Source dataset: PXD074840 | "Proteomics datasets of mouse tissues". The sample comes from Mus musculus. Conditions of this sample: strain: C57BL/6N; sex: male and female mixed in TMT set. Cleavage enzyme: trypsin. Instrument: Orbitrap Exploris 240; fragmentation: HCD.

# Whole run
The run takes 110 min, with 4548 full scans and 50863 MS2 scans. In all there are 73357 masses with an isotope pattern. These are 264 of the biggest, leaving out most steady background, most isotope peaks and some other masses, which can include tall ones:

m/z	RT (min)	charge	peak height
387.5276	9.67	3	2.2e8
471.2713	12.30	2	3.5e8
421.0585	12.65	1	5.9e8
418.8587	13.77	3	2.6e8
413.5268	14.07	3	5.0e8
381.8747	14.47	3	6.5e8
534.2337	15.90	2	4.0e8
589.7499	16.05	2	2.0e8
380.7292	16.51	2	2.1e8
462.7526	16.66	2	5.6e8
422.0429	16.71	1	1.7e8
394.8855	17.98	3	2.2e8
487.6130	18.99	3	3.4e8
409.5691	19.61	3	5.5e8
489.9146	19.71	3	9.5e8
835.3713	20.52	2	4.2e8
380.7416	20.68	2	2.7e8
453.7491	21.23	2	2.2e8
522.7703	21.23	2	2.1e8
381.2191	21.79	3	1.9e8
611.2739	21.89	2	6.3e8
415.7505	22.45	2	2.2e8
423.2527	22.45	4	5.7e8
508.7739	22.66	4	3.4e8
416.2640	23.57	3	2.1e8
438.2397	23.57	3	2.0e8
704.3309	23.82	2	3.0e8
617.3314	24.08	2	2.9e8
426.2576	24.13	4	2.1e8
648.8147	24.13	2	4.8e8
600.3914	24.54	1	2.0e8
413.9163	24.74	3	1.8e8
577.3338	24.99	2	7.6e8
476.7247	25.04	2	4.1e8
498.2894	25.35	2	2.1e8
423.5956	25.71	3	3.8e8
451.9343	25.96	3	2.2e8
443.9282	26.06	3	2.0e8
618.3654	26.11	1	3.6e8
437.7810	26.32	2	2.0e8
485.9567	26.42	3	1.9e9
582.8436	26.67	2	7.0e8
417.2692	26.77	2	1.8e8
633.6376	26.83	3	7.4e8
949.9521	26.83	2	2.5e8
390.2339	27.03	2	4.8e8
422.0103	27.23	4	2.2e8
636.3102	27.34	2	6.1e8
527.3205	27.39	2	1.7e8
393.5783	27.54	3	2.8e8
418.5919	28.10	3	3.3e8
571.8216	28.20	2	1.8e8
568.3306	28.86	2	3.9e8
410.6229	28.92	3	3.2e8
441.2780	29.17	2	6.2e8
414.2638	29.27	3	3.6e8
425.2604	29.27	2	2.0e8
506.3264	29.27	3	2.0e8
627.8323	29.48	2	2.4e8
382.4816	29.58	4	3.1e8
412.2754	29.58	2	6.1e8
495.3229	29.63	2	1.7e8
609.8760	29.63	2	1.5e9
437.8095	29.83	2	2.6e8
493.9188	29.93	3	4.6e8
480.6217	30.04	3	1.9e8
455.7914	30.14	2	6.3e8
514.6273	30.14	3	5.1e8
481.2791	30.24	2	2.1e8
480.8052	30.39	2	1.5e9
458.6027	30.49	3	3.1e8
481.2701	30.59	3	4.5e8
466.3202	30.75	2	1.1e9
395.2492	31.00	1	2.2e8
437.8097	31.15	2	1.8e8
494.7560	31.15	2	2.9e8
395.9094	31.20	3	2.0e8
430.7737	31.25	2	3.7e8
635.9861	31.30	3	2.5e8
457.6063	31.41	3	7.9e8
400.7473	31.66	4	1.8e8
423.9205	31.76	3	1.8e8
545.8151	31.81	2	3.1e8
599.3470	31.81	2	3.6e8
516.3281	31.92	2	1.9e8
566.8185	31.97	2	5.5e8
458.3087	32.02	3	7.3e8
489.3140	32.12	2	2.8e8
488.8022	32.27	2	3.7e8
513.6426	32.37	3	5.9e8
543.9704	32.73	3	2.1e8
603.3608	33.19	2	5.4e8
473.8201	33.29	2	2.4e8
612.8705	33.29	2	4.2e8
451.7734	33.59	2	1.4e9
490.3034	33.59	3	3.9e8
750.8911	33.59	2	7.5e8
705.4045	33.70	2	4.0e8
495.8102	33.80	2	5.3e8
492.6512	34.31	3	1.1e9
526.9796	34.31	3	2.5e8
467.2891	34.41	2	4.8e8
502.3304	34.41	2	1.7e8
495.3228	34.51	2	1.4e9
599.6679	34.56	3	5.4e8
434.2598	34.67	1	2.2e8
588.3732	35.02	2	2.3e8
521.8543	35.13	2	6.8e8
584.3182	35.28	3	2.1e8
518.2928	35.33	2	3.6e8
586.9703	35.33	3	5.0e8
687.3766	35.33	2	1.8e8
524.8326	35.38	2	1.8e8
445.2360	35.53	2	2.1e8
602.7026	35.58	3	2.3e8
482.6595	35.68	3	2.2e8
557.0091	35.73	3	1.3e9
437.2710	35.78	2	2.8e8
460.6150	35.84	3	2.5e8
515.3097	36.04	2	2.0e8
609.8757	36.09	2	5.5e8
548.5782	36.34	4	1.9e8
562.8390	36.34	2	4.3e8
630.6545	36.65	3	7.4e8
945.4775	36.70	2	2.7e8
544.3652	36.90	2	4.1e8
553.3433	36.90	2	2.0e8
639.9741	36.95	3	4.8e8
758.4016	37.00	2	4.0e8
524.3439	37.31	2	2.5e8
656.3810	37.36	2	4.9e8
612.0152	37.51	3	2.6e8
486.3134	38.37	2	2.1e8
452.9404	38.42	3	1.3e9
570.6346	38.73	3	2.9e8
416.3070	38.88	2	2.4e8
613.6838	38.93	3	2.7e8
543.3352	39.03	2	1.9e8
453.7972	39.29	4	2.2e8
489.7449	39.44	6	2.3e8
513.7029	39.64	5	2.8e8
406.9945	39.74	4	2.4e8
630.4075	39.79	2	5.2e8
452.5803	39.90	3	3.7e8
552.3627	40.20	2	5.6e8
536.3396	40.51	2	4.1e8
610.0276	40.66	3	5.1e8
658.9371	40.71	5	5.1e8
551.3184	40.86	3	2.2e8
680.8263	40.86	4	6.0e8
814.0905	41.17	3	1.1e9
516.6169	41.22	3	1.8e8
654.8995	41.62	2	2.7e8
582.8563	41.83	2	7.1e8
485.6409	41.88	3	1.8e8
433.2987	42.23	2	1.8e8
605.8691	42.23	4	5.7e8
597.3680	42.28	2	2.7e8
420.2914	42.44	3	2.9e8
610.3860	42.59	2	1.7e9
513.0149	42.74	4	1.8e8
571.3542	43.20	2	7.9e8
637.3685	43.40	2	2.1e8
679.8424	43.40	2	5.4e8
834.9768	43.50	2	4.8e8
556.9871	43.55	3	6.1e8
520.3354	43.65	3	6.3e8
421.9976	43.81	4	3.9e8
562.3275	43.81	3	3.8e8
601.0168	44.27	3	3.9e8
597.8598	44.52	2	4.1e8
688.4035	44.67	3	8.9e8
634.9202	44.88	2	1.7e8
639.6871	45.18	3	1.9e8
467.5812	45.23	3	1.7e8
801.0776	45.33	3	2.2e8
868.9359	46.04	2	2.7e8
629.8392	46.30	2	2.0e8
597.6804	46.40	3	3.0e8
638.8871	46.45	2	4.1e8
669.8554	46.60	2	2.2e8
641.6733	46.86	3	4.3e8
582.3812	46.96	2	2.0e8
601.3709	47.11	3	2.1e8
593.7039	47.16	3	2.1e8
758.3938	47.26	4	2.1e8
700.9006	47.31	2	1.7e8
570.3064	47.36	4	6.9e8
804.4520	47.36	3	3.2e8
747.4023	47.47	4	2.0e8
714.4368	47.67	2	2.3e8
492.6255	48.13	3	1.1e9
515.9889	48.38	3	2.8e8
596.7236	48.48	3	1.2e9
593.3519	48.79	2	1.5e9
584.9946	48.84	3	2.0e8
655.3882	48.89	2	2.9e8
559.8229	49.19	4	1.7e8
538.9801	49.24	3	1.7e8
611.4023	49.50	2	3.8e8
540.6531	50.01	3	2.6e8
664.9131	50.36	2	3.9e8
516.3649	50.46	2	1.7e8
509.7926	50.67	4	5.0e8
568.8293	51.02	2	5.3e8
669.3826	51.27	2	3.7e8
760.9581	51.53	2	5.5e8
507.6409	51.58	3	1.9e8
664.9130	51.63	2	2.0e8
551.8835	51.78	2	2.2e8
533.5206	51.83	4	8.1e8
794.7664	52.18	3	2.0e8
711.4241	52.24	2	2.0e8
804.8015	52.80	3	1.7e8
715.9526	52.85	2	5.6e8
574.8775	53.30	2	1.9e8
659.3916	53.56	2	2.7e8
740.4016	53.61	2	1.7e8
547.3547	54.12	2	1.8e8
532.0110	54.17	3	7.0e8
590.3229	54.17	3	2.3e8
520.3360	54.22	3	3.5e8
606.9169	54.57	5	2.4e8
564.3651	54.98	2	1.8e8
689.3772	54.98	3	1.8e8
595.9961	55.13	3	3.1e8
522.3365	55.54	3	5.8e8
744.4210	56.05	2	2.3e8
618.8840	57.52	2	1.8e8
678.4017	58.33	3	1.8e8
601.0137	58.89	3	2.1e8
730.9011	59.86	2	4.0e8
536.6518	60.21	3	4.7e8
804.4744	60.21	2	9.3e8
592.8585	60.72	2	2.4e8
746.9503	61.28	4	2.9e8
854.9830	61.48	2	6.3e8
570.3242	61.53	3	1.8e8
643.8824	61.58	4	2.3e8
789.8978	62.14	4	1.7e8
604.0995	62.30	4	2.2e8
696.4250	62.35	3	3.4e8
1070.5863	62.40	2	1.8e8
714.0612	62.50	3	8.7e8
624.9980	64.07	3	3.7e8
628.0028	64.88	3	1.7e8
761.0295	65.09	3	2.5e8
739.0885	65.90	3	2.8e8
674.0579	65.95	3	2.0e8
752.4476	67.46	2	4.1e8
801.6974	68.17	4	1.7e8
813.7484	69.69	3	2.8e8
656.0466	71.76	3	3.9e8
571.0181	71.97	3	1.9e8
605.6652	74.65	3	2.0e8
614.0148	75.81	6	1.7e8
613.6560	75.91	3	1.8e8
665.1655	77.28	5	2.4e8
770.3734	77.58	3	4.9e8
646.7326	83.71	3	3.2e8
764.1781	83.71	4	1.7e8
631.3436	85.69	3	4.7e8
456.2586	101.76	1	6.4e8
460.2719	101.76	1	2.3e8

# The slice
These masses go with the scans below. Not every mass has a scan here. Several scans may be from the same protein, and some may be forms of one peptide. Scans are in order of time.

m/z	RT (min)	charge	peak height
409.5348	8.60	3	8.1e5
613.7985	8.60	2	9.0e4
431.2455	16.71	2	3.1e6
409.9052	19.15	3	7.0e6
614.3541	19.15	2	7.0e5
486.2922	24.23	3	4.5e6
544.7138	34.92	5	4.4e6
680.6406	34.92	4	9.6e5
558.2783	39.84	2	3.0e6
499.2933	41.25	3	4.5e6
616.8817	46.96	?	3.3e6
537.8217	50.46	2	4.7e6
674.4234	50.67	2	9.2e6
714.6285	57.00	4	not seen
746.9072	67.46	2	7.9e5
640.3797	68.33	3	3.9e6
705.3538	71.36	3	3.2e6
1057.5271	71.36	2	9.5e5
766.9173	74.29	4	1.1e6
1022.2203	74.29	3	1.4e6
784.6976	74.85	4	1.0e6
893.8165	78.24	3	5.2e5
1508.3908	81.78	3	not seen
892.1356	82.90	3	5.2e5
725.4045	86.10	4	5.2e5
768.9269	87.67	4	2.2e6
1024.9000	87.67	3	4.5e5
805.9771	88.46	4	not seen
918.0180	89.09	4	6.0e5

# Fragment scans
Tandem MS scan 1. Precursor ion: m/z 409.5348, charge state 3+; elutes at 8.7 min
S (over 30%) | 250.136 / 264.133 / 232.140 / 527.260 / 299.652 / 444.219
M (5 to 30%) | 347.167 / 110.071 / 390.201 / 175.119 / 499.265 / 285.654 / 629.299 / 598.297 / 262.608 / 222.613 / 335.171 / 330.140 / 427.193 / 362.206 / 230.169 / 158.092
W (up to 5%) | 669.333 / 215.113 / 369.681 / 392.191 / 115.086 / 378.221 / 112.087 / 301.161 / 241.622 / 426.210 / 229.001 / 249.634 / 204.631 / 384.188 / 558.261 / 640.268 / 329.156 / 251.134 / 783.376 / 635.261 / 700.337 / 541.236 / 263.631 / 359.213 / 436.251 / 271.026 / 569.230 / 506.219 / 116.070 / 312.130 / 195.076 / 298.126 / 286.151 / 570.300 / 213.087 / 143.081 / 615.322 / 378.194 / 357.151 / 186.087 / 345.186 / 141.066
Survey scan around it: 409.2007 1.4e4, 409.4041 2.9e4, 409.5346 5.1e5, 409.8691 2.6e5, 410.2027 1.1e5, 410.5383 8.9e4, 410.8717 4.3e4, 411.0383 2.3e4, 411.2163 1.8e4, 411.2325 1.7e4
What each peak is:
* 175.119 = y1 +R
* 232.140 = y2 +G
* 347.167 = y3 +N(deam)
* 444.219 = y4 +P
* 222.613 = y4(2+)
* 558.261 = y5 +N
* 629.299 = y6 +A
* 700.337 = y7 +A
* 390.201 = b1 +(tmt)-C(cam)
* 527.260 = b2 +H
* 264.133 = b2(2+)
* 598.297 = b3 +A
* 299.652 = b3(2+)
* 669.333 = b4 +A
* 335.171 = b4(2+)
* 783.376 = b5 +N
* 392.191 = b5(2+)
* 158.092 = y1-NH3
* 215.113 = y2-NH3
* 329.156 = y3-H2O
* 330.140 = y3-NH3
* 426.210 = y4-H2O
* 427.193 = y4-NH3
* 541.236 = y5-NH3
* 362.206 = a1
* 499.265 = a2
* 570.300 = a3
* 115.086 = internal AA-CO
* 143.081 = internal AA
* 186.087 = internal AN
* 213.087 = internal PN(deam)
* 110.071 = H immonium
* 112.087 = R-NH3 immonium
* 230.169 = tag ion
Peptide call: (tmt)-C(cam)HAANPN(deam)GR (confidence 99%)
Source protein: Fibrinogen beta chain (Fgb, Q8K0E8)

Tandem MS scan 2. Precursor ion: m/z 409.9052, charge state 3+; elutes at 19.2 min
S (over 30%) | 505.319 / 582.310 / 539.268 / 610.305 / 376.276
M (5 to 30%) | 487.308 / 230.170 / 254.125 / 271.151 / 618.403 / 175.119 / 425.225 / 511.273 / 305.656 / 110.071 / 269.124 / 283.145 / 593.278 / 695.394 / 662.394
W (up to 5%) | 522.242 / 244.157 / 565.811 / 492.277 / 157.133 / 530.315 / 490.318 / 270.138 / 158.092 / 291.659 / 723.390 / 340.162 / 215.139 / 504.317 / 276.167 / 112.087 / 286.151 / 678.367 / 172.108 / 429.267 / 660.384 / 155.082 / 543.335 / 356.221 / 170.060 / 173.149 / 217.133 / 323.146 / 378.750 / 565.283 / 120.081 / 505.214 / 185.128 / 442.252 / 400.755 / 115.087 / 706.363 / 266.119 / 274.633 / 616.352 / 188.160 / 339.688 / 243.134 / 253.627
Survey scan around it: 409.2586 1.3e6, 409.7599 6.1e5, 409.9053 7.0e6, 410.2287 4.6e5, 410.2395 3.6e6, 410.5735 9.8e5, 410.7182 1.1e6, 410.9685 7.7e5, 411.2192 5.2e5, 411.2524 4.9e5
What each peak is:
* 376.276 = y1 +K(tmt)
* 505.319 = y2 +E
* 618.403 = y3 +L
* 271.151 = b2 +NR
* 425.225 = b4 +PG
* 539.268 = b5 +N
* 270.138 = b5(2+)
* 610.305 = b6 +A
* 305.656 = b6(2+)
* 723.390 = b7 +L
* 487.308 = y2-H2O
* 244.157 = y2-H2O(2+)
* 254.125 = b2-NH3
* 522.242 = b5-NH3
* 593.278 = b6-NH3
* 706.363 = b7-NH3
* 511.273 = a5
* 582.310 = a6
* 695.394 = a7
* 155.082 = internal PG
* 157.133 = internal AL-CO
* 185.128 = internal AL
* 215.139 = internal LE-CO
* 243.134 = internal LE
* 269.124 = internal PGN
* 340.162 = internal PGNA
* 112.087 = R-NH3 immonium
* 230.170 = tag ion
Peptide call: NRPGNALEK(tmt) (confidence 99%)
Source protein: Cytochrome b-c1 complex subunit 1, mitochondrial (Uqcrc1, Q9CZ13)

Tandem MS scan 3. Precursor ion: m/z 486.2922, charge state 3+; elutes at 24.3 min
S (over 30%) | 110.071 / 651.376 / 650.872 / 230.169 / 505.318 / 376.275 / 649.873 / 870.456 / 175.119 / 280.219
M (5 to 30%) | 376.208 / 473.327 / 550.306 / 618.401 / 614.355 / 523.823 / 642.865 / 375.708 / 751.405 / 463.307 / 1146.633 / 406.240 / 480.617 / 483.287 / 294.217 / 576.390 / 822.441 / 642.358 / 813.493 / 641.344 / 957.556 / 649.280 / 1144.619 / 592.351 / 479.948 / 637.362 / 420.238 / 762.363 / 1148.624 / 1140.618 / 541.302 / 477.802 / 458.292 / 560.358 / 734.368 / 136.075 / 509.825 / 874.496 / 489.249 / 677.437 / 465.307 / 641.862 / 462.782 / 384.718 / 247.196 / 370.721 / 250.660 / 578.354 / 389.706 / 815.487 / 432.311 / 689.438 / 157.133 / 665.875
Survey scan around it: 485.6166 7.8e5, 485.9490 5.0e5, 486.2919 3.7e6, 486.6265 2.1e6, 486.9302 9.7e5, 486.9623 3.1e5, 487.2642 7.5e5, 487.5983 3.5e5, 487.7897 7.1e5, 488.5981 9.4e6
Compared with scan 2, this peptide measures about 229.16 Da heavier. Recurring here: scan 2's y1, y2 and y3. Moved by the same mass, divided by the ion's charge: that scan's b5(2+) to 384.718, b6(2+) to 420.238.
What each peak is:
* 376.275 = y1 +K(tmt)
* 505.318 = y2 +E
* 618.401 = y3 +L
* 689.438 = y4 +A
* 957.556 = y7 +PGN
* 250.660 = b2(2+) +(tmt)-NR
* 384.718 = b5(2+) +PGN
* 420.238 = b6(2+) +A
* 541.302 = b8(2+) +LE
* 483.287 = b2-NH3
* 637.362 = b4-NH3
* 751.405 = b5-NH3
* 376.208 = b5-NH3(2+)
* 822.441 = b6-NH3
* 480.617 = prec-NH3(3+)
* 230.169 = tag ion
Peptide call: (tmt)-NRPGNALEK(tmt) (confidence 99%)
Source protein: Cytochrome b-c1 complex subunit 1, mitochondrial (Uqcrc1, Q9CZ13)
Looks chimeric with: (tmt)-GSDC(cam)LHSPK(tmt) (3+, m/z 486.93): y2 473.327, b3 489.249, y3 560.358, b4 649.280, b5 762.363

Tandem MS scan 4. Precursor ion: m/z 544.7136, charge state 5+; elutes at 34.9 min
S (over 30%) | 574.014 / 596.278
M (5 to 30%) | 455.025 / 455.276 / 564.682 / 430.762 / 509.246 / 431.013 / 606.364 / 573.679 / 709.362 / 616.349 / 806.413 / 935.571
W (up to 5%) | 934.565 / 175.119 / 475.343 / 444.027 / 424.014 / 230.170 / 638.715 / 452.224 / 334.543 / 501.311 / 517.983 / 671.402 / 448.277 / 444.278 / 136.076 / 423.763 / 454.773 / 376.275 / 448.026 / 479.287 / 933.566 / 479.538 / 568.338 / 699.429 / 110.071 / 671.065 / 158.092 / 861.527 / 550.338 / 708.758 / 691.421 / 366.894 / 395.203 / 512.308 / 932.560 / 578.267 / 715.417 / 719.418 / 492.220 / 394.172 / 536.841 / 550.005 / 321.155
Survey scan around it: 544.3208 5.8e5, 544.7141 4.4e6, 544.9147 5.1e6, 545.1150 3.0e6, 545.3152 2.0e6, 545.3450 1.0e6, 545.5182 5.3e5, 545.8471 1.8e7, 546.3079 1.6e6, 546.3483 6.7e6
What each peak is:
* 175.119 = y1 +R
* 395.203 = y3 +GY
* 452.224 = y4 +G
* 509.246 = y5 +G
* 596.278 = y6 +S
* 709.362 = y7 +I
* 806.413 = y8 +P
* 501.311 = b4(2+)
* 334.543 = b4(3+)
* 366.894 = b5(3+) +P
* 517.983 = b9(3+)
* 550.338 = b10(3+) +P
* 574.014 = b11(3+) +A
* 606.364 = b12(3+) +P
* 638.715 = b13(3+) +P
* 671.065 = b14(3+) +P
* 708.758 = b15(3+) +I
* 158.092 = y1-NH3
* 321.155 = y2-NH3
* 492.220 = y5-NH3
* 578.267 = y6-H2O
* 616.349 = internal K(tmt)EE
* 136.076 = Y immonium
* 230.170 = tag ion
* 671.402 = b14(3+) iso1
Peptide call: (tmt)-RK(tmt)EEPPSLRPAPPPISGGGYR (confidence 99%)
Source protein: Fibrinogen beta chain (Fgb, Q8K0E8)

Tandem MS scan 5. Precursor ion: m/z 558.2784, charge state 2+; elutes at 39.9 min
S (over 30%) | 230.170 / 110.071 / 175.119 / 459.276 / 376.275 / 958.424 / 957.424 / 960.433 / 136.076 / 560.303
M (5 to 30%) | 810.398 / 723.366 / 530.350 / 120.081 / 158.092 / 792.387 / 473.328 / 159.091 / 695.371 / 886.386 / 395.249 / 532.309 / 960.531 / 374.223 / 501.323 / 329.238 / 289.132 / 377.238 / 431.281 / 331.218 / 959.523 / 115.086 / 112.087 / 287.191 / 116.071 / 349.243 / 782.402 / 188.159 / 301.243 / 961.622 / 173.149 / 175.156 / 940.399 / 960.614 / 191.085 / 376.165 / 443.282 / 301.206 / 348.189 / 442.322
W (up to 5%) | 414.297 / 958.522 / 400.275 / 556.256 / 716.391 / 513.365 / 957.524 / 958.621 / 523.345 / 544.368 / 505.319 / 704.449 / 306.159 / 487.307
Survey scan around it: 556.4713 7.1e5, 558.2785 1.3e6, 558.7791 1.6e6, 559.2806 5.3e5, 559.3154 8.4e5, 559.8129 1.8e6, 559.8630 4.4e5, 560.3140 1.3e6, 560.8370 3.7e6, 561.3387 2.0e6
What each peak is:
* 175.119 = y1 +R
* 306.159 = y2 +M
* 556.256 = y4 +YS
* 287.191 = b1 +(tmt)-G
* 374.223 = b2 +S
* 560.303 = b3 +W
* 723.366 = b4 +Y
* 810.398 = b5 +S
* 158.092 = y1-NH3
* 289.132 = y2-NH3
* 376.165 = y3-NH3
* 792.387 = b5-H2O
* 532.309 = a3
* 695.371 = a4
* 782.402 = a5
* 112.087 = R-NH3 immonium
* 136.076 = Y immonium
* 159.091 = W immonium
* 230.170 = tag ion
Peptide call: (tmt)-GSWYSMR (confidence 99%)
Source protein: Fibrinogen beta chain (Fgb, Q8K0E8)

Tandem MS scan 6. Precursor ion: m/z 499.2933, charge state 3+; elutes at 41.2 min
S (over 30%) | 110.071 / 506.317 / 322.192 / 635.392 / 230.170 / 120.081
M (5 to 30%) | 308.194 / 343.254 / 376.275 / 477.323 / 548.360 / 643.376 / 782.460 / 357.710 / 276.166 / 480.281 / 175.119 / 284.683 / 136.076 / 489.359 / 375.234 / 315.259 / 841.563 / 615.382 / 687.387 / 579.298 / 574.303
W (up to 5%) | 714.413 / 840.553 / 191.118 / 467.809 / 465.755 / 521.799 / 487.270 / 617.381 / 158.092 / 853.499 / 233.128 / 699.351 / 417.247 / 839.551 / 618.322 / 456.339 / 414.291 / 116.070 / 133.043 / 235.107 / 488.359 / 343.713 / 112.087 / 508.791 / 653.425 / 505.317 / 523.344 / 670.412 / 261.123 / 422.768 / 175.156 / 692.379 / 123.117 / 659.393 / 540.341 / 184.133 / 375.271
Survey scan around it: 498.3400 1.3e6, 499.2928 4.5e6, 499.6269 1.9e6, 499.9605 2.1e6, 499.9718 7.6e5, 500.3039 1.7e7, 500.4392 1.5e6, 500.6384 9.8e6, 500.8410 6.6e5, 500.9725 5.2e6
What each peak is:
* 376.275 = y1 +K(tmt)
* 477.323 = y2 +T
* 548.360 = y3 +A
* 635.392 = y4 +S
* 782.460 = y5 +F
* 853.499 = y6 +A
* 343.254 = b1 +(tmt)-L
* 506.317 = b2 +Y
* 643.376 = b3 +H
* 322.192 = b3(2+)
* 714.413 = b4 +A
* 357.710 = b4(2+)
* 617.381 = y4-H2O
* 487.270 = y7-NH3(2+)
* 465.755 = b6-H2O(2+)
* 315.259 = a1
* 615.382 = a3
* 235.107 = internal FS
* 110.071 = H immonium
* 120.081 = F immonium
* 136.076 = Y immonium
* 230.170 = tag ion
Peptide call: (tmt)-LYHAFSATK(tmt) (confidence 99%)
Source protein: Plasma protease C1 inhibitor (Serping1, P97290)

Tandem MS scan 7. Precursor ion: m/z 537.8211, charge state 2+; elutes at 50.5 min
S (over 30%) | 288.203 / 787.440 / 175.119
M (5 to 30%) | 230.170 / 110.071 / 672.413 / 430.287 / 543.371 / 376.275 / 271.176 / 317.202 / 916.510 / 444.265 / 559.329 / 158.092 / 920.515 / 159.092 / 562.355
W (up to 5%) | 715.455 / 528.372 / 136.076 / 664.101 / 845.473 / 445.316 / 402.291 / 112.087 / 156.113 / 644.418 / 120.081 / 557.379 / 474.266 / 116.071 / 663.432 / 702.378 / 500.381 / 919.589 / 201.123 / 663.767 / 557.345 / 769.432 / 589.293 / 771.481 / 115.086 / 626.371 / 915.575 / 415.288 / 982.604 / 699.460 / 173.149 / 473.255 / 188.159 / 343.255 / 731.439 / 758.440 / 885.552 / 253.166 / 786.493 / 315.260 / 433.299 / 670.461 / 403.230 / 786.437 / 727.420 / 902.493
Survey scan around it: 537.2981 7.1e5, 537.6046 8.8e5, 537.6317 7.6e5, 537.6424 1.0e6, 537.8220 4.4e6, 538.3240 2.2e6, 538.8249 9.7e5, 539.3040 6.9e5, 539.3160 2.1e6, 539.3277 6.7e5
What each peak is:
* 175.119 = y1 +R
* 288.203 = y2 +L
* 403.230 = y3 +D
* 758.440 = y6 +ILE
* 317.202 = b1 +(tmt)-S
* 430.287 = b2 +I
* 543.371 = b3 +L
* 672.413 = b4 +E
* 787.440 = b5 +D
* 158.092 = y1-NH3
* 271.176 = y2-NH3
* 769.432 = b5-H2O
* 402.291 = a2
* 644.418 = a4
* 112.087 = R-NH3 immonium
* 230.170 = tag ion
Peptide call: (tmt)-SILEDLR (confidence 75%)
Source protein: Fibrinogen beta chain (Fgb, Q8K0E8) (or a close relative), if the peptide is right

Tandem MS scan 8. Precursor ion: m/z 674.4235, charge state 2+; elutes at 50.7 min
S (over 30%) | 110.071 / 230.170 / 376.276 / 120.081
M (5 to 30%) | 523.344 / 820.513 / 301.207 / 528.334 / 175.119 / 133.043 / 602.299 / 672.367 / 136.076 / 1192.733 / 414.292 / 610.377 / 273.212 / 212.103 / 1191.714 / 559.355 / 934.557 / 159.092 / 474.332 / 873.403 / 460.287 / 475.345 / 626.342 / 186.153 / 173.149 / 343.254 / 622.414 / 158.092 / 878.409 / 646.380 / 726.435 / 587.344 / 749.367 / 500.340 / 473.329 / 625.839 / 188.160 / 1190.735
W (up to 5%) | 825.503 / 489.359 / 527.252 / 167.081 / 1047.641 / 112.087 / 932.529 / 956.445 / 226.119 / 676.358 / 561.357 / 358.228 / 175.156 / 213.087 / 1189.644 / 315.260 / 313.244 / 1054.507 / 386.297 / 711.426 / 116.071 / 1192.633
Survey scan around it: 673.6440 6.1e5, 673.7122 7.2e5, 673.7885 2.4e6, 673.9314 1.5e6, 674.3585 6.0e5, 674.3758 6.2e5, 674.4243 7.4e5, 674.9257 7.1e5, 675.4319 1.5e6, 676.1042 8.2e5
What each peak is:
* 376.276 = y1 +K(tmt)
* 523.344 = y2 +F
* 622.414 = y3 +V
* 820.513 = y5 +PT
* 934.557 = y6 +N
* 1047.641 = y7 +L
* 301.207 = b1 +(tmt)-A
* 414.292 = b2 +L
* 528.334 = b3 +N
* 726.435 = b5 +PT
* 825.503 = b6 +V
* 273.212 = a1
* 386.297 = a2
* 500.340 = a3
* 120.081 = F immonium
* 230.170 = tag ion
Peptide call: (tmt)-ALNPTVFK(tmt) (confidence 99%)
Source protein: Plasma protease C1 inhibitor (Serping1, P97290)

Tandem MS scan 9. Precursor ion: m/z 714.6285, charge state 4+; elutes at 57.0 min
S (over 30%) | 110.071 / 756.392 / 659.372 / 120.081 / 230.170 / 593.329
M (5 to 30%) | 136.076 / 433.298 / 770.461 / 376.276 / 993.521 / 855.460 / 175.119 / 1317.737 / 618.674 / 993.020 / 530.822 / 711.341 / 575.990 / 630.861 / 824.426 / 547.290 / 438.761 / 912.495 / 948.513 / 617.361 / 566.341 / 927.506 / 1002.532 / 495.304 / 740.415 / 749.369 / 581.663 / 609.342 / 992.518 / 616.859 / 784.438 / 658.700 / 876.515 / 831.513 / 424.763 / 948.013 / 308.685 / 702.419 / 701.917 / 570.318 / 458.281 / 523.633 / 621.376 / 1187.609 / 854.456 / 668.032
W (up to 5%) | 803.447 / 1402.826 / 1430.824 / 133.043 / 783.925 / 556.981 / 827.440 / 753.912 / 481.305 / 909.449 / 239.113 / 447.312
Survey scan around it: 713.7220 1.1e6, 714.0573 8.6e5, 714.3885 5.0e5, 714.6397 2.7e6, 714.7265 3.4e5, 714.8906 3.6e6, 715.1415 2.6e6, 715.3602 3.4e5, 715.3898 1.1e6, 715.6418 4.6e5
What each peak is:
* 175.119 = y1 +R
* 711.341 = y6
* 824.426 = y7 +L
* 1002.532 = y16(2+)
* 783.925 = b12(2+)
* 827.440 = b13(2+) +S
* 912.495 = b15(2+) +IG
* 948.013 = b16(2+) +A
* 110.071 = H immonium
* 136.076 = Y immonium
* 230.170 = tag ion
* 948.513 = b16(2+) iso1
Peptide call: NRPGNALEK(tmt)EVESIGAHLNAYSTR (confidence 90%)
Source protein: Cytochrome b-c1 complex subunit 1, mitochondrial (Uqcrc1, Q9CZ13)

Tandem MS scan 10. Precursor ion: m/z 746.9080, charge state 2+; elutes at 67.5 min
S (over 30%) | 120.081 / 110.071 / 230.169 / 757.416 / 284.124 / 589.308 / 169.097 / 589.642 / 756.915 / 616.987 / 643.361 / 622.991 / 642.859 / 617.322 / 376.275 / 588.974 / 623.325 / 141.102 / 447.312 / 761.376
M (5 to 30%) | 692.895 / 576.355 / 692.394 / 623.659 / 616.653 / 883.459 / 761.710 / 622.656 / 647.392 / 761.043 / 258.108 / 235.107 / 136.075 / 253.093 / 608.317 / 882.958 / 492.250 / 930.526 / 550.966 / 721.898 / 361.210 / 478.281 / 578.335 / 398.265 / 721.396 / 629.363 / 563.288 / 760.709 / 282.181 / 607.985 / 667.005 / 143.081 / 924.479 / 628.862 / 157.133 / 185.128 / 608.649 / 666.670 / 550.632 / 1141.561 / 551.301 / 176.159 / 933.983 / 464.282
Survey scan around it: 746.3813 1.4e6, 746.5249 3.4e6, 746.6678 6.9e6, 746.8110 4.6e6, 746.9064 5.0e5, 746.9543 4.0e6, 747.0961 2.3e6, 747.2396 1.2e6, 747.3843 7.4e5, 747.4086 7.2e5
What each peak is:
* 376.275 = y1 +K(tmt)
* 930.526 = y5
* 361.210 = b1 +(tmt)-M
* 492.250 = b2 +M
* 563.288 = b3 +A
* 120.081 = F immonium
* 136.075 = Y immonium
* 230.169 = tag ion
Peptide call: (tmt)-MMAPFFYK(tmt) (confidence 90%)
Source protein: Plasma protease C1 inhibitor (Serping1, P97290)

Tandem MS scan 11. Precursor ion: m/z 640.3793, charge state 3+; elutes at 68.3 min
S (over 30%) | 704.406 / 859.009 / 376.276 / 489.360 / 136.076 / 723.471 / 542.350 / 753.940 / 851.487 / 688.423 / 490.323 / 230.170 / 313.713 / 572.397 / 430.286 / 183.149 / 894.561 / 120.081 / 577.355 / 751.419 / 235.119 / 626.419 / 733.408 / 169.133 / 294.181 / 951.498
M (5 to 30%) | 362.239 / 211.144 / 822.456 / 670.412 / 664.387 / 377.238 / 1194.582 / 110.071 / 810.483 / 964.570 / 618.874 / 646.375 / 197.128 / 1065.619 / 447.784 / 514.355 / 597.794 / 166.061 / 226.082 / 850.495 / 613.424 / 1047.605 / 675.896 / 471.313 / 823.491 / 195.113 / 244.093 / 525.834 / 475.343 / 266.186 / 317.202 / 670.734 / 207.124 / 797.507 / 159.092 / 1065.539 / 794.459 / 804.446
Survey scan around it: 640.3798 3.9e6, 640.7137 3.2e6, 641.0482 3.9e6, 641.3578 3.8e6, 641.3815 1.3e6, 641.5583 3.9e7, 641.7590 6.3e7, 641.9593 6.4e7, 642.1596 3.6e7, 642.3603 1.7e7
What each peak is:
* 376.276 = y1 +K(tmt)
* 489.360 = y2 +I
* 626.419 = y3 +H
* 313.713 = y3(2+)
* 723.471 = y4 +P
* 362.239 = y4(2+)
* 377.238 = b1 +(tmt)-F
* 490.323 = b2 +L
* 688.423 = b4 +PT
* 851.487 = b5 +Y
* 964.570 = b6 +L
* 1065.619 = b7 +T
* 670.412 = b4-H2O
* 1047.605 = b7-H2O
* 823.491 = a5
* 110.071 = H immonium
* 120.081 = F immonium
* 136.076 = Y immonium
* 230.170 = tag ion
Peptide call: (tmt)-FLPTYLTMPHIK(tmt) (confidence 99%)
Source protein: Plasma protease C1 inhibitor (Serping1, P97290)

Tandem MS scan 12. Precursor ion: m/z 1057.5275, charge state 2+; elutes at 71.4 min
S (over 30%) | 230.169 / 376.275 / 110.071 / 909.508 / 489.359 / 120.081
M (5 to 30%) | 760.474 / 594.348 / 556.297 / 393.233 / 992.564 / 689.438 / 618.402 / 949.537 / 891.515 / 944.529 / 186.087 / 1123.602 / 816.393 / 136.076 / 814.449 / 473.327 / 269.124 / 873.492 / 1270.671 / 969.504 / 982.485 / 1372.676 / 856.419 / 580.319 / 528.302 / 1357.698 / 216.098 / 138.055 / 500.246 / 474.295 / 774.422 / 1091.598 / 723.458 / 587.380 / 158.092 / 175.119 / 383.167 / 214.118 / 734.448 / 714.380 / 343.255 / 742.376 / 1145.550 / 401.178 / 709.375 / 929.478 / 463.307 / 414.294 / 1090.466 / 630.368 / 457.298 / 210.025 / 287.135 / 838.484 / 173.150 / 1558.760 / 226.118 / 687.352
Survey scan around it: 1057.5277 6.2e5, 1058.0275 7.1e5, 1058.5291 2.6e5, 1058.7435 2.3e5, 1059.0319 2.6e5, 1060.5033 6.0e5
What each peak is:
* 376.275 = y1 +K(tmt)
* 463.307 = y2 +S
* 594.348 = y3 +M
* 709.375 = y4 +D
* 982.485 = y6 +SW
* 1145.550 = y7 +Y
* 1372.676 = y10 +GGL
* 1558.760 = y11 +W
* 393.233 = b1 +(tmt)-Y
* 556.297 = b2 +Y
* 742.376 = b3 +W
* 856.419 = b5 +GG
* 969.504 = b6 +L
* 528.302 = a2
* 714.380 = a3
* 136.076 = Y immonium
* 230.169 = tag ion
Peptide call: (tmt)-YYWGGLYSWDMSK(tmt) (confidence 99%)
Source protein: Fibrinogen beta chain (Fgb, Q8K0E8)

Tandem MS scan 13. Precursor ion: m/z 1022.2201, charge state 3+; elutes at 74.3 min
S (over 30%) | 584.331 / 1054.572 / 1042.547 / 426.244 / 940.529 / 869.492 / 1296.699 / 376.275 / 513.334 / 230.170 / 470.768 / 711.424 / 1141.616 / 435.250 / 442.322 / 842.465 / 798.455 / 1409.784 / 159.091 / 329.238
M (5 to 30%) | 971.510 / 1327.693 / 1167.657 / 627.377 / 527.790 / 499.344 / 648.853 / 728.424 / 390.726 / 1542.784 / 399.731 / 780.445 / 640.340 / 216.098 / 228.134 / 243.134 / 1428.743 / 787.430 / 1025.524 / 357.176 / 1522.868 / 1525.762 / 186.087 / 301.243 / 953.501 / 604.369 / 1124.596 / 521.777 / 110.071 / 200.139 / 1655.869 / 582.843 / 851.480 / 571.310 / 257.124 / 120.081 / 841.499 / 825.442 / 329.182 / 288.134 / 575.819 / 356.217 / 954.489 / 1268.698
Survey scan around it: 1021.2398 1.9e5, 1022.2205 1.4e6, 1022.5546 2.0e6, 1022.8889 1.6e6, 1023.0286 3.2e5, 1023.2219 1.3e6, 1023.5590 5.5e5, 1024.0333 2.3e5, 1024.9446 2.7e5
What each peak is:
* 376.275 = y1 +K(tmt)
* 513.334 = y2 +H
* 627.377 = y3 +N
* 728.424 = y4 +T
* 842.465 = y5 +N
* 971.510 = y6 +E
* 1042.547 = y7 +A
* 521.777 = y7(2+)
* 1141.616 = y8 +V
* 571.310 = y8(2+)
* 1327.693 = y9 +W
* 1428.743 = y10 +T
* 1542.784 = y11 +N
* 1655.869 = y12 +I
* 329.238 = b1 +(tmt)-V
* 442.322 = b2 +L
* 499.344 = b3 +G
* 711.424 = b5 +PD
* 798.455 = b6 +S
* 869.492 = b7 +A
* 940.529 = b8 +A
* 1054.572 = b9 +N
* 1167.657 = b10 +L
* 1296.699 = b11 +E
* 1409.784 = b12 +L
* 1522.868 = b13 +I
* 825.442 = y5-NH3
* 953.501 = y6-H2O
* 954.489 = y6-NH3
* 1025.524 = y7-NH3
* 1124.596 = y8-NH3
* 1525.762 = y11-NH3
* 780.445 = b6-H2O
* 851.480 = b7-H2O
* 301.243 = a1
* 841.499 = a7
* 1268.698 = a11
* 186.087 = internal AN
* 200.139 = internal NL-CO
* 216.098 = internal NT
* 228.134 = internal NL
* 243.134 = internal LE
* 257.124 = internal AAN
* 288.134 = internal TW
* 329.182 = internal INT
* 356.217 = internal LEL
* 357.176 = internal NLE
* 110.071 = H immonium
* 159.091 = W immonium
* 230.170 = tag ion
Peptide call: (tmt)-VLGPDSAANLELINTWVAENTNHK(tmt) (confidence 99%)
Source protein: Plasma protease C1 inhibitor (Serping1, P97290)

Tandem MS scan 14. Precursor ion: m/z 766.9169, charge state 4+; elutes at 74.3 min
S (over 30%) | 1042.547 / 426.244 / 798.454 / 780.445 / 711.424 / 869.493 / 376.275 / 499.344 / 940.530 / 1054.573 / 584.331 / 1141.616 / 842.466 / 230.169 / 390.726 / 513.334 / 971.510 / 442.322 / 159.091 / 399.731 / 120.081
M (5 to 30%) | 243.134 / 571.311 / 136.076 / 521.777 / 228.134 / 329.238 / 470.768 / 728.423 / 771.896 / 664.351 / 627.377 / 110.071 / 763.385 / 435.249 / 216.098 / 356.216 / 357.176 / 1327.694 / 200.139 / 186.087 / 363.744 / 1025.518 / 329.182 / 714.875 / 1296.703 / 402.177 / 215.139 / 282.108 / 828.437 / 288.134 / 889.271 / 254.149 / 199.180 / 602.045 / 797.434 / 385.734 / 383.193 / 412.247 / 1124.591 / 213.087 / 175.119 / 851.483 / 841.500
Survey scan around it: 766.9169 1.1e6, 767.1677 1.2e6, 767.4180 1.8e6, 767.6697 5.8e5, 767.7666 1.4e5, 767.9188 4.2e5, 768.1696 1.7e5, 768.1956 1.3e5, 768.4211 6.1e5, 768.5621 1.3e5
Same neutral mass as scan 13, in a different charge state and at about the same time. Shared peaks include scan 13's y4, y5, y6, y7, y7(2+), y8, y8(2+) and y9.
What each peak is:
* 376.275 = y1 +K(tmt)
* 513.334 = y2 +H
* 627.377 = y3 +N
* 728.423 = y4 +T
* 842.466 = y5 +N
* 971.510 = y6 +E
* 1042.547 = y7 +A
* 521.777 = y7(2+)
* 1141.616 = y8 +V
* 571.311 = y8(2+)
* 1327.694 = y9 +W
* 664.351 = y9(2+)
* 714.875 = y10(2+) +T
* 771.896 = y11(2+) +N
* 828.437 = y12(2+) +I
* 329.238 = b1 +(tmt)-V
* 442.322 = b2 +L
* 499.344 = b3 +G
* 711.424 = b5 +PD
* 798.454 = b6 +S
* 869.493 = b7 +A
* 940.530 = b8 +A
* 1054.573 = b9 +N
* 1296.703 = b11 +LE
* 1025.518 = y7-NH3
* 1124.591 = y8-NH3
* 763.385 = y11-NH3(2+)
* 780.445 = b6-H2O
* 851.483 = b7-H2O
* 841.500 = a7
* 186.087 = internal AN
* 200.139 = internal NL-CO
* 213.087 = internal PD
* 215.139 = internal LE-CO
* 216.098 = internal NT
* 228.134 = internal NL
* 243.134 = internal LE
* 288.134 = internal TW
* 329.182 = internal INT
* 356.216 = internal LEL
* 357.176 = internal NLE
* 383.193 = internal LGPD
* 402.177 = internal NTW
* 110.071 = H immonium
* 159.091 = W immonium
* 230.169 = tag ion
Peptide call: (tmt)-VLGPDSAANLELINTWVAENTNHK(tmt) (confidence 99%)
Source protein: Plasma protease C1 inhibitor (Serping1, P97290)

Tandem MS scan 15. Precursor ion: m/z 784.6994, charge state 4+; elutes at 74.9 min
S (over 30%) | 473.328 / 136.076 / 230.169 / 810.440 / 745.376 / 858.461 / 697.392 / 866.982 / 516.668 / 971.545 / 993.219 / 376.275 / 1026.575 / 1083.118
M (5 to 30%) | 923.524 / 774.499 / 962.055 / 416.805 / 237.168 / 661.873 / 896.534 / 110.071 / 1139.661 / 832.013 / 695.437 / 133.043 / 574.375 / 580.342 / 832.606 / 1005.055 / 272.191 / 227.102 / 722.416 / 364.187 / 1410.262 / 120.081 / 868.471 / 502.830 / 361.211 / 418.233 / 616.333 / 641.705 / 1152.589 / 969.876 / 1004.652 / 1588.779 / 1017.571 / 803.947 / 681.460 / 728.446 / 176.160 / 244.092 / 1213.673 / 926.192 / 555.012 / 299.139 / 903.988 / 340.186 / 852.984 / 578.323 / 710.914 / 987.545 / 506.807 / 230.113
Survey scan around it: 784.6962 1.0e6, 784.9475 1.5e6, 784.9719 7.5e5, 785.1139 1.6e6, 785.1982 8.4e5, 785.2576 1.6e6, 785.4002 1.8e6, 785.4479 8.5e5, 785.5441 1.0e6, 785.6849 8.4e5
What each peak is:
* 376.275 = y1 +K(tmt)
* 832.606 = y3 +K(tmt)V
* 416.805 = y3(2+)
* 1004.652 = y5 +GD
* 502.830 = y5(2+)
* 681.460 = y6(2+) +K(tmt)
* 774.499 = y7(2+) +W
* 516.668 = y7(3+)
* 832.013 = y8(2+) +D
* 555.012 = y8(3+)
* 896.534 = y9(2+) +E
* 962.055 = y10(2+) +M
* 641.705 = y10(3+)
* 1026.575 = y11(2+) +E
* 1083.118 = y12(2+) +I
* 722.416 = y12(3+)
* 1139.661 = y13(2+) +L
* 361.211 = b1 +(tmt)-M
* 418.233 = b2 +G
* 616.333 = b4 +PT
* 745.376 = b5 +E
* 858.461 = b6 +L
* 971.545 = b7 +L
* 1213.673 = b9 +IE
* 1588.779 = b12 +MED
* 1152.589 = b16(2+)
* 1017.571 = y11-H2O(2+)
* 230.169 = tag ion
Peptide call: (tmt)-MGPTELLIEMEDWK(tmt)GDK(tmt)VK(tmt) (confidence 90%)
Source protein: Fibrinogen beta chain (Fgb, Q8K0E8)

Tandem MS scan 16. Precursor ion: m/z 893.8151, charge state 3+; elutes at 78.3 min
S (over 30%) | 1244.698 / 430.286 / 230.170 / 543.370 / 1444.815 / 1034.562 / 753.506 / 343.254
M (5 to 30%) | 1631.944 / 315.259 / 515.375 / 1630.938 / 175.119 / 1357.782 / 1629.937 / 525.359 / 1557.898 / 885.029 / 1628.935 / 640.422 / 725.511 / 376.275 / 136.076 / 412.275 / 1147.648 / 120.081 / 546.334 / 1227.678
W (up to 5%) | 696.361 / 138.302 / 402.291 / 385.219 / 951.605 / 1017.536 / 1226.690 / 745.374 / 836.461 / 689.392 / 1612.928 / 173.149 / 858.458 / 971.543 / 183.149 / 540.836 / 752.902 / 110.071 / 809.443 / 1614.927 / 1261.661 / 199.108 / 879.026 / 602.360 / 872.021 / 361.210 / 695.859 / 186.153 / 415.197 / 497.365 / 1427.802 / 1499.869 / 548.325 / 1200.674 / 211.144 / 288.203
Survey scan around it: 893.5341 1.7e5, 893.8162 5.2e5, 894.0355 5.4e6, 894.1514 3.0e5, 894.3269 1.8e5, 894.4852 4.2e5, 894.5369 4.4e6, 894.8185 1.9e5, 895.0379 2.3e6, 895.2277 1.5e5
Compared with scan 15, this peptide measures about 456.35 Da lighter. The peaks in common include that scan's b1, b5, b6, b7 and y1. Moved by the same mass, divided by the ion's charge: scan 15's y7(2+) to 546.334 (y5(2+) here).
What each peak is:
* 376.275 = y1 +K(tmt)
* 548.325 = y3 +GD
* 546.334 = y5(2+) +WK(tmt)
* 361.210 = b1 +(tmt)-M
* 745.374 = b5
* 858.458 = b6 +L
* 971.543 = b7 +L
* 230.170 = tag ion
Peptide call: (tmt)-MGPTELLIEMEDWK(tmt)GDK(tmt) (confidence 90%)
Source protein: Fibrinogen beta chain (Fgb, Q8K0E8)
Looks chimeric with: (tmt)-ISLPLPTFSSLNLR (2+, m/z 894.03): y1 175.119, y2 288.203, b2 430.286, b3 543.370, y5 602.360, b4 640.422, y6 689.392, b5 753.506, y7 836.461, b7 951.605, y9 1034.562, y10 1147.648, y11 1244.698, y12 1357.782, y13 1444.815, b12 1499.869

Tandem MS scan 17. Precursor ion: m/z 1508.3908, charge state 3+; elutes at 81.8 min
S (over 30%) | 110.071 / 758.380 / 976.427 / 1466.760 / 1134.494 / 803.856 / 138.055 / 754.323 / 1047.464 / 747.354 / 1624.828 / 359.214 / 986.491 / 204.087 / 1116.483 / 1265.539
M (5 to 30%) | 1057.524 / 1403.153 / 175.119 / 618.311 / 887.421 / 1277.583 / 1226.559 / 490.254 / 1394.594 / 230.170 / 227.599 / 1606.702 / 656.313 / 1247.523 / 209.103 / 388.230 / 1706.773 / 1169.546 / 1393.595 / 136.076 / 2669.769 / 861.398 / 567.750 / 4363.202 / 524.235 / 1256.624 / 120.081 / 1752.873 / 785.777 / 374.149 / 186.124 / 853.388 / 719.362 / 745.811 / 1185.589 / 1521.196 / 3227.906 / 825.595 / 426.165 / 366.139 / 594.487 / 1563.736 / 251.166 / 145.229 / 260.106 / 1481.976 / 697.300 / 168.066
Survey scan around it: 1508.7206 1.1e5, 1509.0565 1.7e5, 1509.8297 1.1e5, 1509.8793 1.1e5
What each peak is:
* 175.119 = y1 +R
* 388.230 = y3 +NV
* 758.380 = y7
* 887.421 = y8 +E
* 986.491 = y9 +V
* 1057.524 = y10 +A
* 1185.589 = y11 +Q
* 1256.624 = y12 +A
* 1466.760 = y14 +PL
* 1624.828 = y16 +GT
* 1752.873 = y17 +Q
* 359.214 = b1 +(tmt)-E
* 490.254 = b2 +M
* 618.311 = b3 +Q
* 747.354 = b4 +E
* 861.398 = b5 +N
* 976.427 = b6 +D
* 1047.464 = b7 +A
* 1134.494 = b8 +S
* 1265.539 = b9 +M
* 1393.595 = b10 +Q
* 1606.702 = b12 +NV
* 1226.559 = b19(2+)
* 1116.483 = b8-H2O
* 1247.523 = b9-H2O
* 719.362 = a4
* 209.103 = internal HA
* 260.106 = internal MQ
* 374.149 = internal MQN
* 426.165 = internal FDY
* 110.071 = H immonium
* 120.081 = F immonium
* 136.076 = Y immonium
* 230.170 = tag ion
* 1394.594 = b10 iso1
Peptide call: (tmt)-EMQENDASMQNVVFDYLHATAFQGTPLAQAVEGPSENVR (confidence 99%)
Source protein: Cytochrome b-c1 complex subunit 1, mitochondrial (Uqcrc1, Q9CZ13)

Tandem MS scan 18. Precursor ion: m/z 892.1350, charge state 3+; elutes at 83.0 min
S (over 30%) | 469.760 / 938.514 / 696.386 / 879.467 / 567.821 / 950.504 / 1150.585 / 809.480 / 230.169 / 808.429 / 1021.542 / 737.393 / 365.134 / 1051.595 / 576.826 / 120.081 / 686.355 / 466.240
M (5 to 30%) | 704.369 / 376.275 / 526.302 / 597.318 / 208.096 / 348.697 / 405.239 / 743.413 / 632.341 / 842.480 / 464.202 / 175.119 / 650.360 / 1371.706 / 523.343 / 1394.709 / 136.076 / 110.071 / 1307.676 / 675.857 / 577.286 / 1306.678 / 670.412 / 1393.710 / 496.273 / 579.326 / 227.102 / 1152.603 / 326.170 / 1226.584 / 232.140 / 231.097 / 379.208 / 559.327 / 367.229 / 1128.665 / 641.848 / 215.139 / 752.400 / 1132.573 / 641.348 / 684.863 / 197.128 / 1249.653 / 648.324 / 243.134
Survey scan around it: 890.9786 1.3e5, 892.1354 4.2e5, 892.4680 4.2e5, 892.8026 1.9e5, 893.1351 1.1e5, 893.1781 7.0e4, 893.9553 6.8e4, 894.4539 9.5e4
What each peak is:
* 175.119 = y1 +R
* 232.140 = y2 +G
* 379.208 = y3 +F
* 466.240 = y4 +S
* 579.326 = y5 +I
* 650.360 = y6 +A
* 737.393 = y7 +S
* 808.429 = y8 +A
* 879.467 = y9 +A
* 950.504 = y10 +A
* 1021.542 = y11 +A
* 1150.585 = y12 +E
* 1249.653 = y13 +V
* 1306.678 = y14 +G
* 1393.710 = y15 +S
* 367.229 = b1 +(tmt)-H
* 496.273 = b2 +E
* 597.318 = b3 +T
* 696.386 = b4 +V
* 348.697 = b4(2+)
* 405.239 = b5(2+) +L
* 938.514 = b6 +E
* 469.760 = b6(2+)
* 1051.595 = b7 +L
* 526.302 = b7(2+)
* 576.826 = b8(2+) +T
* 641.348 = b9(2+) +E
* 684.863 = b10(2+) +S
* 1132.573 = y12-H2O
* 567.821 = b8-H2O(2+)
* 675.857 = b10-H2O(2+)
* 704.369 = b11-H2O(2+)
* 197.128 = internal LT-H2O
* 215.139 = internal LT
* 231.097 = internal ET
* 243.134 = internal LE
* 110.071 = H immonium
* 120.081 = F immonium
* 230.169 = tag ion
* 641.848 = b9(2+) iso1
* 1307.676 = y14 iso1
* 1394.709 = y15 iso1
Peptide call: (tmt)-HETVLELTESGVEAAAASAISFGR (confidence 99%)
Source protein: Plasma protease C1 inhibitor (Serping1, P97290)

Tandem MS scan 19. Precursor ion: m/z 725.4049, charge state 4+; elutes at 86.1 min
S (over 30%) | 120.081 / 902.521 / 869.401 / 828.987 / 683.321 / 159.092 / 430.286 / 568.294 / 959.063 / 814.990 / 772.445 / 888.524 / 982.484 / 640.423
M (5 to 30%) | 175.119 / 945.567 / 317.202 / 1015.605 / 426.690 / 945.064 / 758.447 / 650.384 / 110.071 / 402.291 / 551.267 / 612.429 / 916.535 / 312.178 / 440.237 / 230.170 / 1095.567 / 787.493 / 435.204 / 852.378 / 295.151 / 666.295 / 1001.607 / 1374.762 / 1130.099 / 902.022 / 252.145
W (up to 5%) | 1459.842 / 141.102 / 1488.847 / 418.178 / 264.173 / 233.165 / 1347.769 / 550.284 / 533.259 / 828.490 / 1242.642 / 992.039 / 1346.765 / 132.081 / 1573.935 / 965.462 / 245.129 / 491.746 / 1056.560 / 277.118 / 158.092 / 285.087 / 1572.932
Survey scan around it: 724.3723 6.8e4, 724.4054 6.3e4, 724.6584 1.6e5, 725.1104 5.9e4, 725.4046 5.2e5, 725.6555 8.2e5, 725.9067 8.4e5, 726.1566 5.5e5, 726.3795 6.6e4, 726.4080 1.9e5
What each peak is:
* 175.119 = y1 +R
* 312.178 = y2 +H
* 440.237 = y3 +Q
* 568.294 = y4 +Q
* 683.321 = y5 +D
* 869.401 = y6 +W
* 435.204 = y6(2+)
* 982.484 = y7 +L
* 491.746 = y7(2+)
* 1095.567 = y8 +L
* 1242.642 = y9 +F
* 992.039 = y15(2+)
* 1056.560 = y16(2+) +E
* 1130.099 = y17(2+) +F
* 317.202 = b1 +(tmt)-S
* 430.286 = b2 +L
* 640.423 = b4 +PI
* 787.493 = b5 +F
* 916.535 = b6 +E
* 1015.605 = b7 +V
* 650.384 = b9(2+) +QR
* 772.445 = b11(2+) +PF
* 828.987 = b12(2+) +L
* 902.521 = b13(2+) +F
* 959.063 = b14(2+) +L
* 158.092 = y1-NH3
* 295.151 = y2-NH3
* 550.284 = y4-H2O
* 551.267 = y4-NH3
* 666.295 = y5-NH3
* 852.378 = y6-NH3
* 426.690 = y6-NH3(2+)
* 965.462 = y7-NH3
* 402.291 = a2
* 612.429 = a4
* 245.129 = internal PF
* 277.118 = internal FE
* 110.071 = H immonium
* 120.081 = F immonium
* 159.092 = W immonium
* 230.170 = tag ion
Peptide call: (tmt)-SLPIFEVQRPFLFLLWDQQHR (confidence 99%)
Source protein: Plasma protease C1 inhibitor (Serping1, P97290)

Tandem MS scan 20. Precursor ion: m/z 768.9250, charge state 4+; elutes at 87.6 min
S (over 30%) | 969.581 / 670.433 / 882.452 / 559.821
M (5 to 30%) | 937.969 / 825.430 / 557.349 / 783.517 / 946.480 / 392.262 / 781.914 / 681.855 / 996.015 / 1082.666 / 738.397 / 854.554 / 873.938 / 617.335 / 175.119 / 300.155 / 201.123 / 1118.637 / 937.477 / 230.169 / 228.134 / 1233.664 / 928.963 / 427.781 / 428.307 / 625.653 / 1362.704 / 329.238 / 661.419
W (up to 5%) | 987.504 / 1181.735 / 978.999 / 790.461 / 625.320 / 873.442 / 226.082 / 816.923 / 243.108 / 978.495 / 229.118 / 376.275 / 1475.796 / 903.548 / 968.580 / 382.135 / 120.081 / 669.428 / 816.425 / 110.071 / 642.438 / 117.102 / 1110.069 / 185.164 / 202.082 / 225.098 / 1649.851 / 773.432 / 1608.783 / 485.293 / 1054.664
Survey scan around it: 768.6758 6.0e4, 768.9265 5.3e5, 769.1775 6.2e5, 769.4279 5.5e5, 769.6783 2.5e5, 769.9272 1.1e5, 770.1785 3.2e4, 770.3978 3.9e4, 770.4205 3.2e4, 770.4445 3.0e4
What each peak is:
* 175.119 = y1 +R
* 661.419 = y3 +K(tmt)E
* 790.461 = y4 +E
* 903.548 = y5 +I
* 1118.637 = y7 +SQ
* 559.821 = y7(2+)
* 1233.664 = y8 +D
* 617.335 = y8(2+)
* 1362.704 = y9 +E
* 681.855 = y9(2+)
* 1475.796 = y10 +L
* 738.397 = y10(2+)
* 781.914 = y11(2+) +S
* 1649.851 = y12 +S
* 825.430 = y12(2+)
* 882.452 = y13(2+) +N
* 946.480 = y14(2+) +Q
* 996.015 = y15(2+) +V
* 1110.069 = y17(2+) +DI
* 329.238 = b1 +(tmt)-V
* 428.307 = b2 +V
* 557.349 = b3 +E
* 670.433 = b4 +L
* 783.517 = b5 +L
* 854.554 = b6 +A
* 969.581 = b7 +D
* 1082.666 = b8 +I
* 1181.735 = b9 +V
* 773.432 = y4-NH3
* 816.425 = y12-H2O(2+)
* 816.923 = y12-NH3(2+)
* 873.442 = y13-H2O(2+)
* 873.938 = y13-NH3(2+)
* 937.477 = y14-H2O(2+)
* 937.969 = y14-NH3(2+)
* 987.504 = y15-NH3(2+)
* 642.438 = a4
* 1054.664 = a8
* 201.123 = internal SL
* 202.082 = internal NS
* 228.134 = internal VQ
* 229.118 = internal VE
* 243.108 = internal QN
* 300.155 = internal LAD
* 230.169 = tag ion
Peptide call: (tmt)-VVELLADIVQNSSLEDSQIEK(tmt)ER (confidence 99%)
Source protein: Cytochrome b-c1 complex subunit 1, mitochondrial (Uqcrc1, Q9CZ13)

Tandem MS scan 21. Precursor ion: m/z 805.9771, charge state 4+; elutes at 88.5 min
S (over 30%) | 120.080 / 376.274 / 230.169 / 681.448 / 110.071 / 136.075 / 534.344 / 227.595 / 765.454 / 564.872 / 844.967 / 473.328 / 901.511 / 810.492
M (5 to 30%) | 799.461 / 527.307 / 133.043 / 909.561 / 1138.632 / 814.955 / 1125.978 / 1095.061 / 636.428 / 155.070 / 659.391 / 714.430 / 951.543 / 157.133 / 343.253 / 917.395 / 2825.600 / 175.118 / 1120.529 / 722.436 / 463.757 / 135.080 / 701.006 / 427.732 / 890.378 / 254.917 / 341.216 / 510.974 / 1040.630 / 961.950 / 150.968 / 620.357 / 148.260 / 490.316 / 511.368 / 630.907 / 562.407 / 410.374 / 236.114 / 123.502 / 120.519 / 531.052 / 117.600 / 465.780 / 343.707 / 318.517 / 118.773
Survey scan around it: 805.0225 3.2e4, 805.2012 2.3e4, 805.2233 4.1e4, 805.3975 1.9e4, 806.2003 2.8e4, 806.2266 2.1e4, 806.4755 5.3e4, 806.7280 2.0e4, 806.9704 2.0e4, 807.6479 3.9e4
What each peak is:
* 376.274 = y1 +K(tmt)
* 534.344 = y3 +SA
* 810.492 = y5 +YL
* 909.561 = y6 +V
* 564.872 = b6(2+)
* 714.430 = b9(2+) +PSD
* 844.967 = b11(2+) +TC(cam)
* 901.511 = b12(2+) +L
* 1138.632 = y19-NH3(2+)
* 341.216 = internal LLN
* 133.043 = C(cam) immonium
* 136.075 = Y immonium
* 230.169 = tag ion
Peptide call: (tmt)-K(tmt)LLDSLPSDTC(cam)LVLLNAVYLSAK(tmt) (confidence 90%)
Source protein: Plasma protease C1 inhibitor (Serping1, P97290)

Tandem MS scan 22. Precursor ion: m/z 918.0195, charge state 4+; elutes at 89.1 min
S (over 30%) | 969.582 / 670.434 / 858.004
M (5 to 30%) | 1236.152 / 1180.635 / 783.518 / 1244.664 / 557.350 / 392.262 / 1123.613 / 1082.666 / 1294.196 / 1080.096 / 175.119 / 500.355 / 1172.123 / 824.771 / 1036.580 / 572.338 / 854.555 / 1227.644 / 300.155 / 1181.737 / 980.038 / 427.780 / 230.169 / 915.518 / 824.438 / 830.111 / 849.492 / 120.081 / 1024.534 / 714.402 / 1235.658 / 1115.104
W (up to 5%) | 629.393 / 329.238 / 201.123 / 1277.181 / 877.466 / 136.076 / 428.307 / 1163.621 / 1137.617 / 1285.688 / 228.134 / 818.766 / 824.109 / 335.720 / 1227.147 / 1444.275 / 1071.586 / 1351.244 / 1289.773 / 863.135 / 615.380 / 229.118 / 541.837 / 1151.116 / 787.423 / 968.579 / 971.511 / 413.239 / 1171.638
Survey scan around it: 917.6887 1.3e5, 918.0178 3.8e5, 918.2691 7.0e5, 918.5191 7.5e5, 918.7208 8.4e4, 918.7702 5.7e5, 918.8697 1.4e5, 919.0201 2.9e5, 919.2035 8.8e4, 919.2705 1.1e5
Compared with scan 20, the neutral mass is about 596.38 Da heavier. Recurring here: scan 20's b3, b4, b5, b6, b7, b8, b9 and y1. Shifted by that mass, divided by the ion's charge: that scan's y7(2+) to 858.004 (y12(2+) here), y8(2+) to 915.518 (y13(2+) here), y9(2+) to 980.038 (y14(2+) here), y10(2+) to 1036.580 (y15(2+) here), y11(2+) to 1080.096 (y16(2+) here).
What each peak is:
* 175.119 = y1 +R
* 500.355 = y4 +VIL
* 615.380 = y5 +D
* 629.393 = y8(2+) +K(tmt)ER
* 858.004 = y12(2+)
* 572.338 = y12(3+)
* 915.518 = y13(2+) +D
* 980.038 = y14(2+) +E
* 1036.580 = y15(2+) +L
* 1080.096 = y16(2+) +S
* 1123.613 = y17(2+) +S
* 1180.635 = y18(2+) +N
* 787.423 = y18(3+)
* 1244.664 = y19(2+) +Q
* 830.111 = y19(3+)
* 1294.196 = y20(2+) +V
* 863.135 = y20(3+)
* 329.238 = b1 +(tmt)-V
* 428.307 = b2 +V
* 557.350 = b3 +E
* 670.434 = b4 +L
* 783.518 = b5 +L
* 854.555 = b6 +A
* 969.582 = b7 +D
* 1082.666 = b8 +I
* 1181.737 = b9 +V
* 849.492 = y12-NH3(2+)
* 1071.586 = y16-NH3(2+)
* 1115.104 = y17-NH3(2+)
* 1171.638 = y18-H2O(2+)
* 1172.123 = y18-NH3(2+)
* 1235.658 = y19-H2O(2+)
* 1236.152 = y19-NH3(2+)
* 1285.688 = y20-NH3(2+)
* 201.123 = internal SL
* 228.134 = internal VQ
* 229.118 = internal VE
* 300.155 = internal LAD
* 413.239 = internal LLAD
* 230.169 = tag ion
Peptide call: (tmt)-VVELLADIVQNSSLEDSQIEK(tmt)ERDVILR (confidence 99%)
Source protein: Cytochrome b-c1 complex subunit 1, mitochondrial (Uqcrc1, Q9CZ13)

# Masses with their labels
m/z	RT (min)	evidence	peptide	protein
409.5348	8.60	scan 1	(tmt)-C(cam)HAANPN(deam)GR	Fgb
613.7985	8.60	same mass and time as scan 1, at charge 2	(tmt)-C(cam)HAANPN(deam)GR	Fgb
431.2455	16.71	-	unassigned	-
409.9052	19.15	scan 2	NRPGNALEK(tmt)	Uqcrc1
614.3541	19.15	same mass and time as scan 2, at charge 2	NRPGNALEK(tmt)	Uqcrc1
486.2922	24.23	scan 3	(tmt)-NRPGNALEK(tmt)	Uqcrc1
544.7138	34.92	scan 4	(tmt)-RK(tmt)EEPPSLRPAPPPISGGGYR	Fgb
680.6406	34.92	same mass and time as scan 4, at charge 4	(tmt)-RK(tmt)EEPPSLRPAPPPISGGGYR	Fgb
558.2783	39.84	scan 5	(tmt)-GSWYSMR	Fgb
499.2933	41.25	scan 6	(tmt)-LYHAFSATK(tmt)	Serping1
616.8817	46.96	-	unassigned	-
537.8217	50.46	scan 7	(tmt)-SILEDLR (uncertain)	Fgb (or a close relative), if the peptide is right
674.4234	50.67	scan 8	(tmt)-ALNPTVFK(tmt)	Serping1
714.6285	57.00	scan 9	NRPGNALEK(tmt)EVESIGAHLNAYSTR	Uqcrc1
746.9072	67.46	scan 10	(tmt)-MMAPFFYK(tmt)	Serping1
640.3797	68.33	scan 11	(tmt)-FLPTYLTMPHIK(tmt)	Serping1
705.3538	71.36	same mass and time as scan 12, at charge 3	(tmt)-YYWGGLYSWDMSK(tmt)	Fgb
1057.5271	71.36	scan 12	(tmt)-YYWGGLYSWDMSK(tmt)	Fgb
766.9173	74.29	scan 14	(tmt)-VLGPDSAANLELINTWVAENTNHK(tmt)	Serping1
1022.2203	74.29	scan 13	(tmt)-VLGPDSAANLELINTWVAENTNHK(tmt)	Serping1
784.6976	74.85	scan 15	(tmt)-MGPTELLIEMEDWK(tmt)GDK(tmt)VK(tmt)	Fgb
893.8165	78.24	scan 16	(tmt)-MGPTELLIEMEDWK(tmt)GDK(tmt)	Fgb
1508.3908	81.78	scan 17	(tmt)-EMQENDASMQNVVFDYLHATAFQGTPLAQAVEGPSENVR	Uqcrc1
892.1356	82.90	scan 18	(tmt)-HETVLELTESGVEAAAASAISFGR	Serping1
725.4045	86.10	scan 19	(tmt)-SLPIFEVQRPFLFLLWDQQHR	Serping1
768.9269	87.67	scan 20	(tmt)-VVELLADIVQNSSLEDSQIEK(tmt)ER	Uqcrc1
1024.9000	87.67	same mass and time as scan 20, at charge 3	(tmt)-VVELLADIVQNSSLEDSQIEK(tmt)ER	Uqcrc1
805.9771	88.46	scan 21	(tmt)-K(tmt)LLDSLPSDTC(cam)LVLLNAVYLSAK(tmt)	Serping1
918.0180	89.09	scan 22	(tmt)-VVELLADIVQNSSLEDSQIEK(tmt)ERDVILR	Uqcrc1

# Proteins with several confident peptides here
- Scans 1, 4, 5, 12, 15 and 16: 6 peptides of Fibrinogen beta chain (Fgb, Q8K0E8). These scans cover residues 42-62, 325-343, 427-448 and 462-468 of its 481 residues. Scan 7 may belong here too.
- Scans 2, 3, 9, 17, 20 and 22: 5 peptides of Cytochrome b-c1 complex subunit 1, mitochondrial (Uqcrc1, Q9CZ13). These scans cover residues 103-126 and 143-209 of its 480 residues.
- Scans 6, 8, 10, 11, 13, 14, 18, 19 and 21: 8 peptides of Plasma protease C1 inhibitor (Serping1, P97290). These scans cover residues 158-166, 255-278, 281-303, 313-320, 377-384, 395-406 and 447-491 of its 504 residues.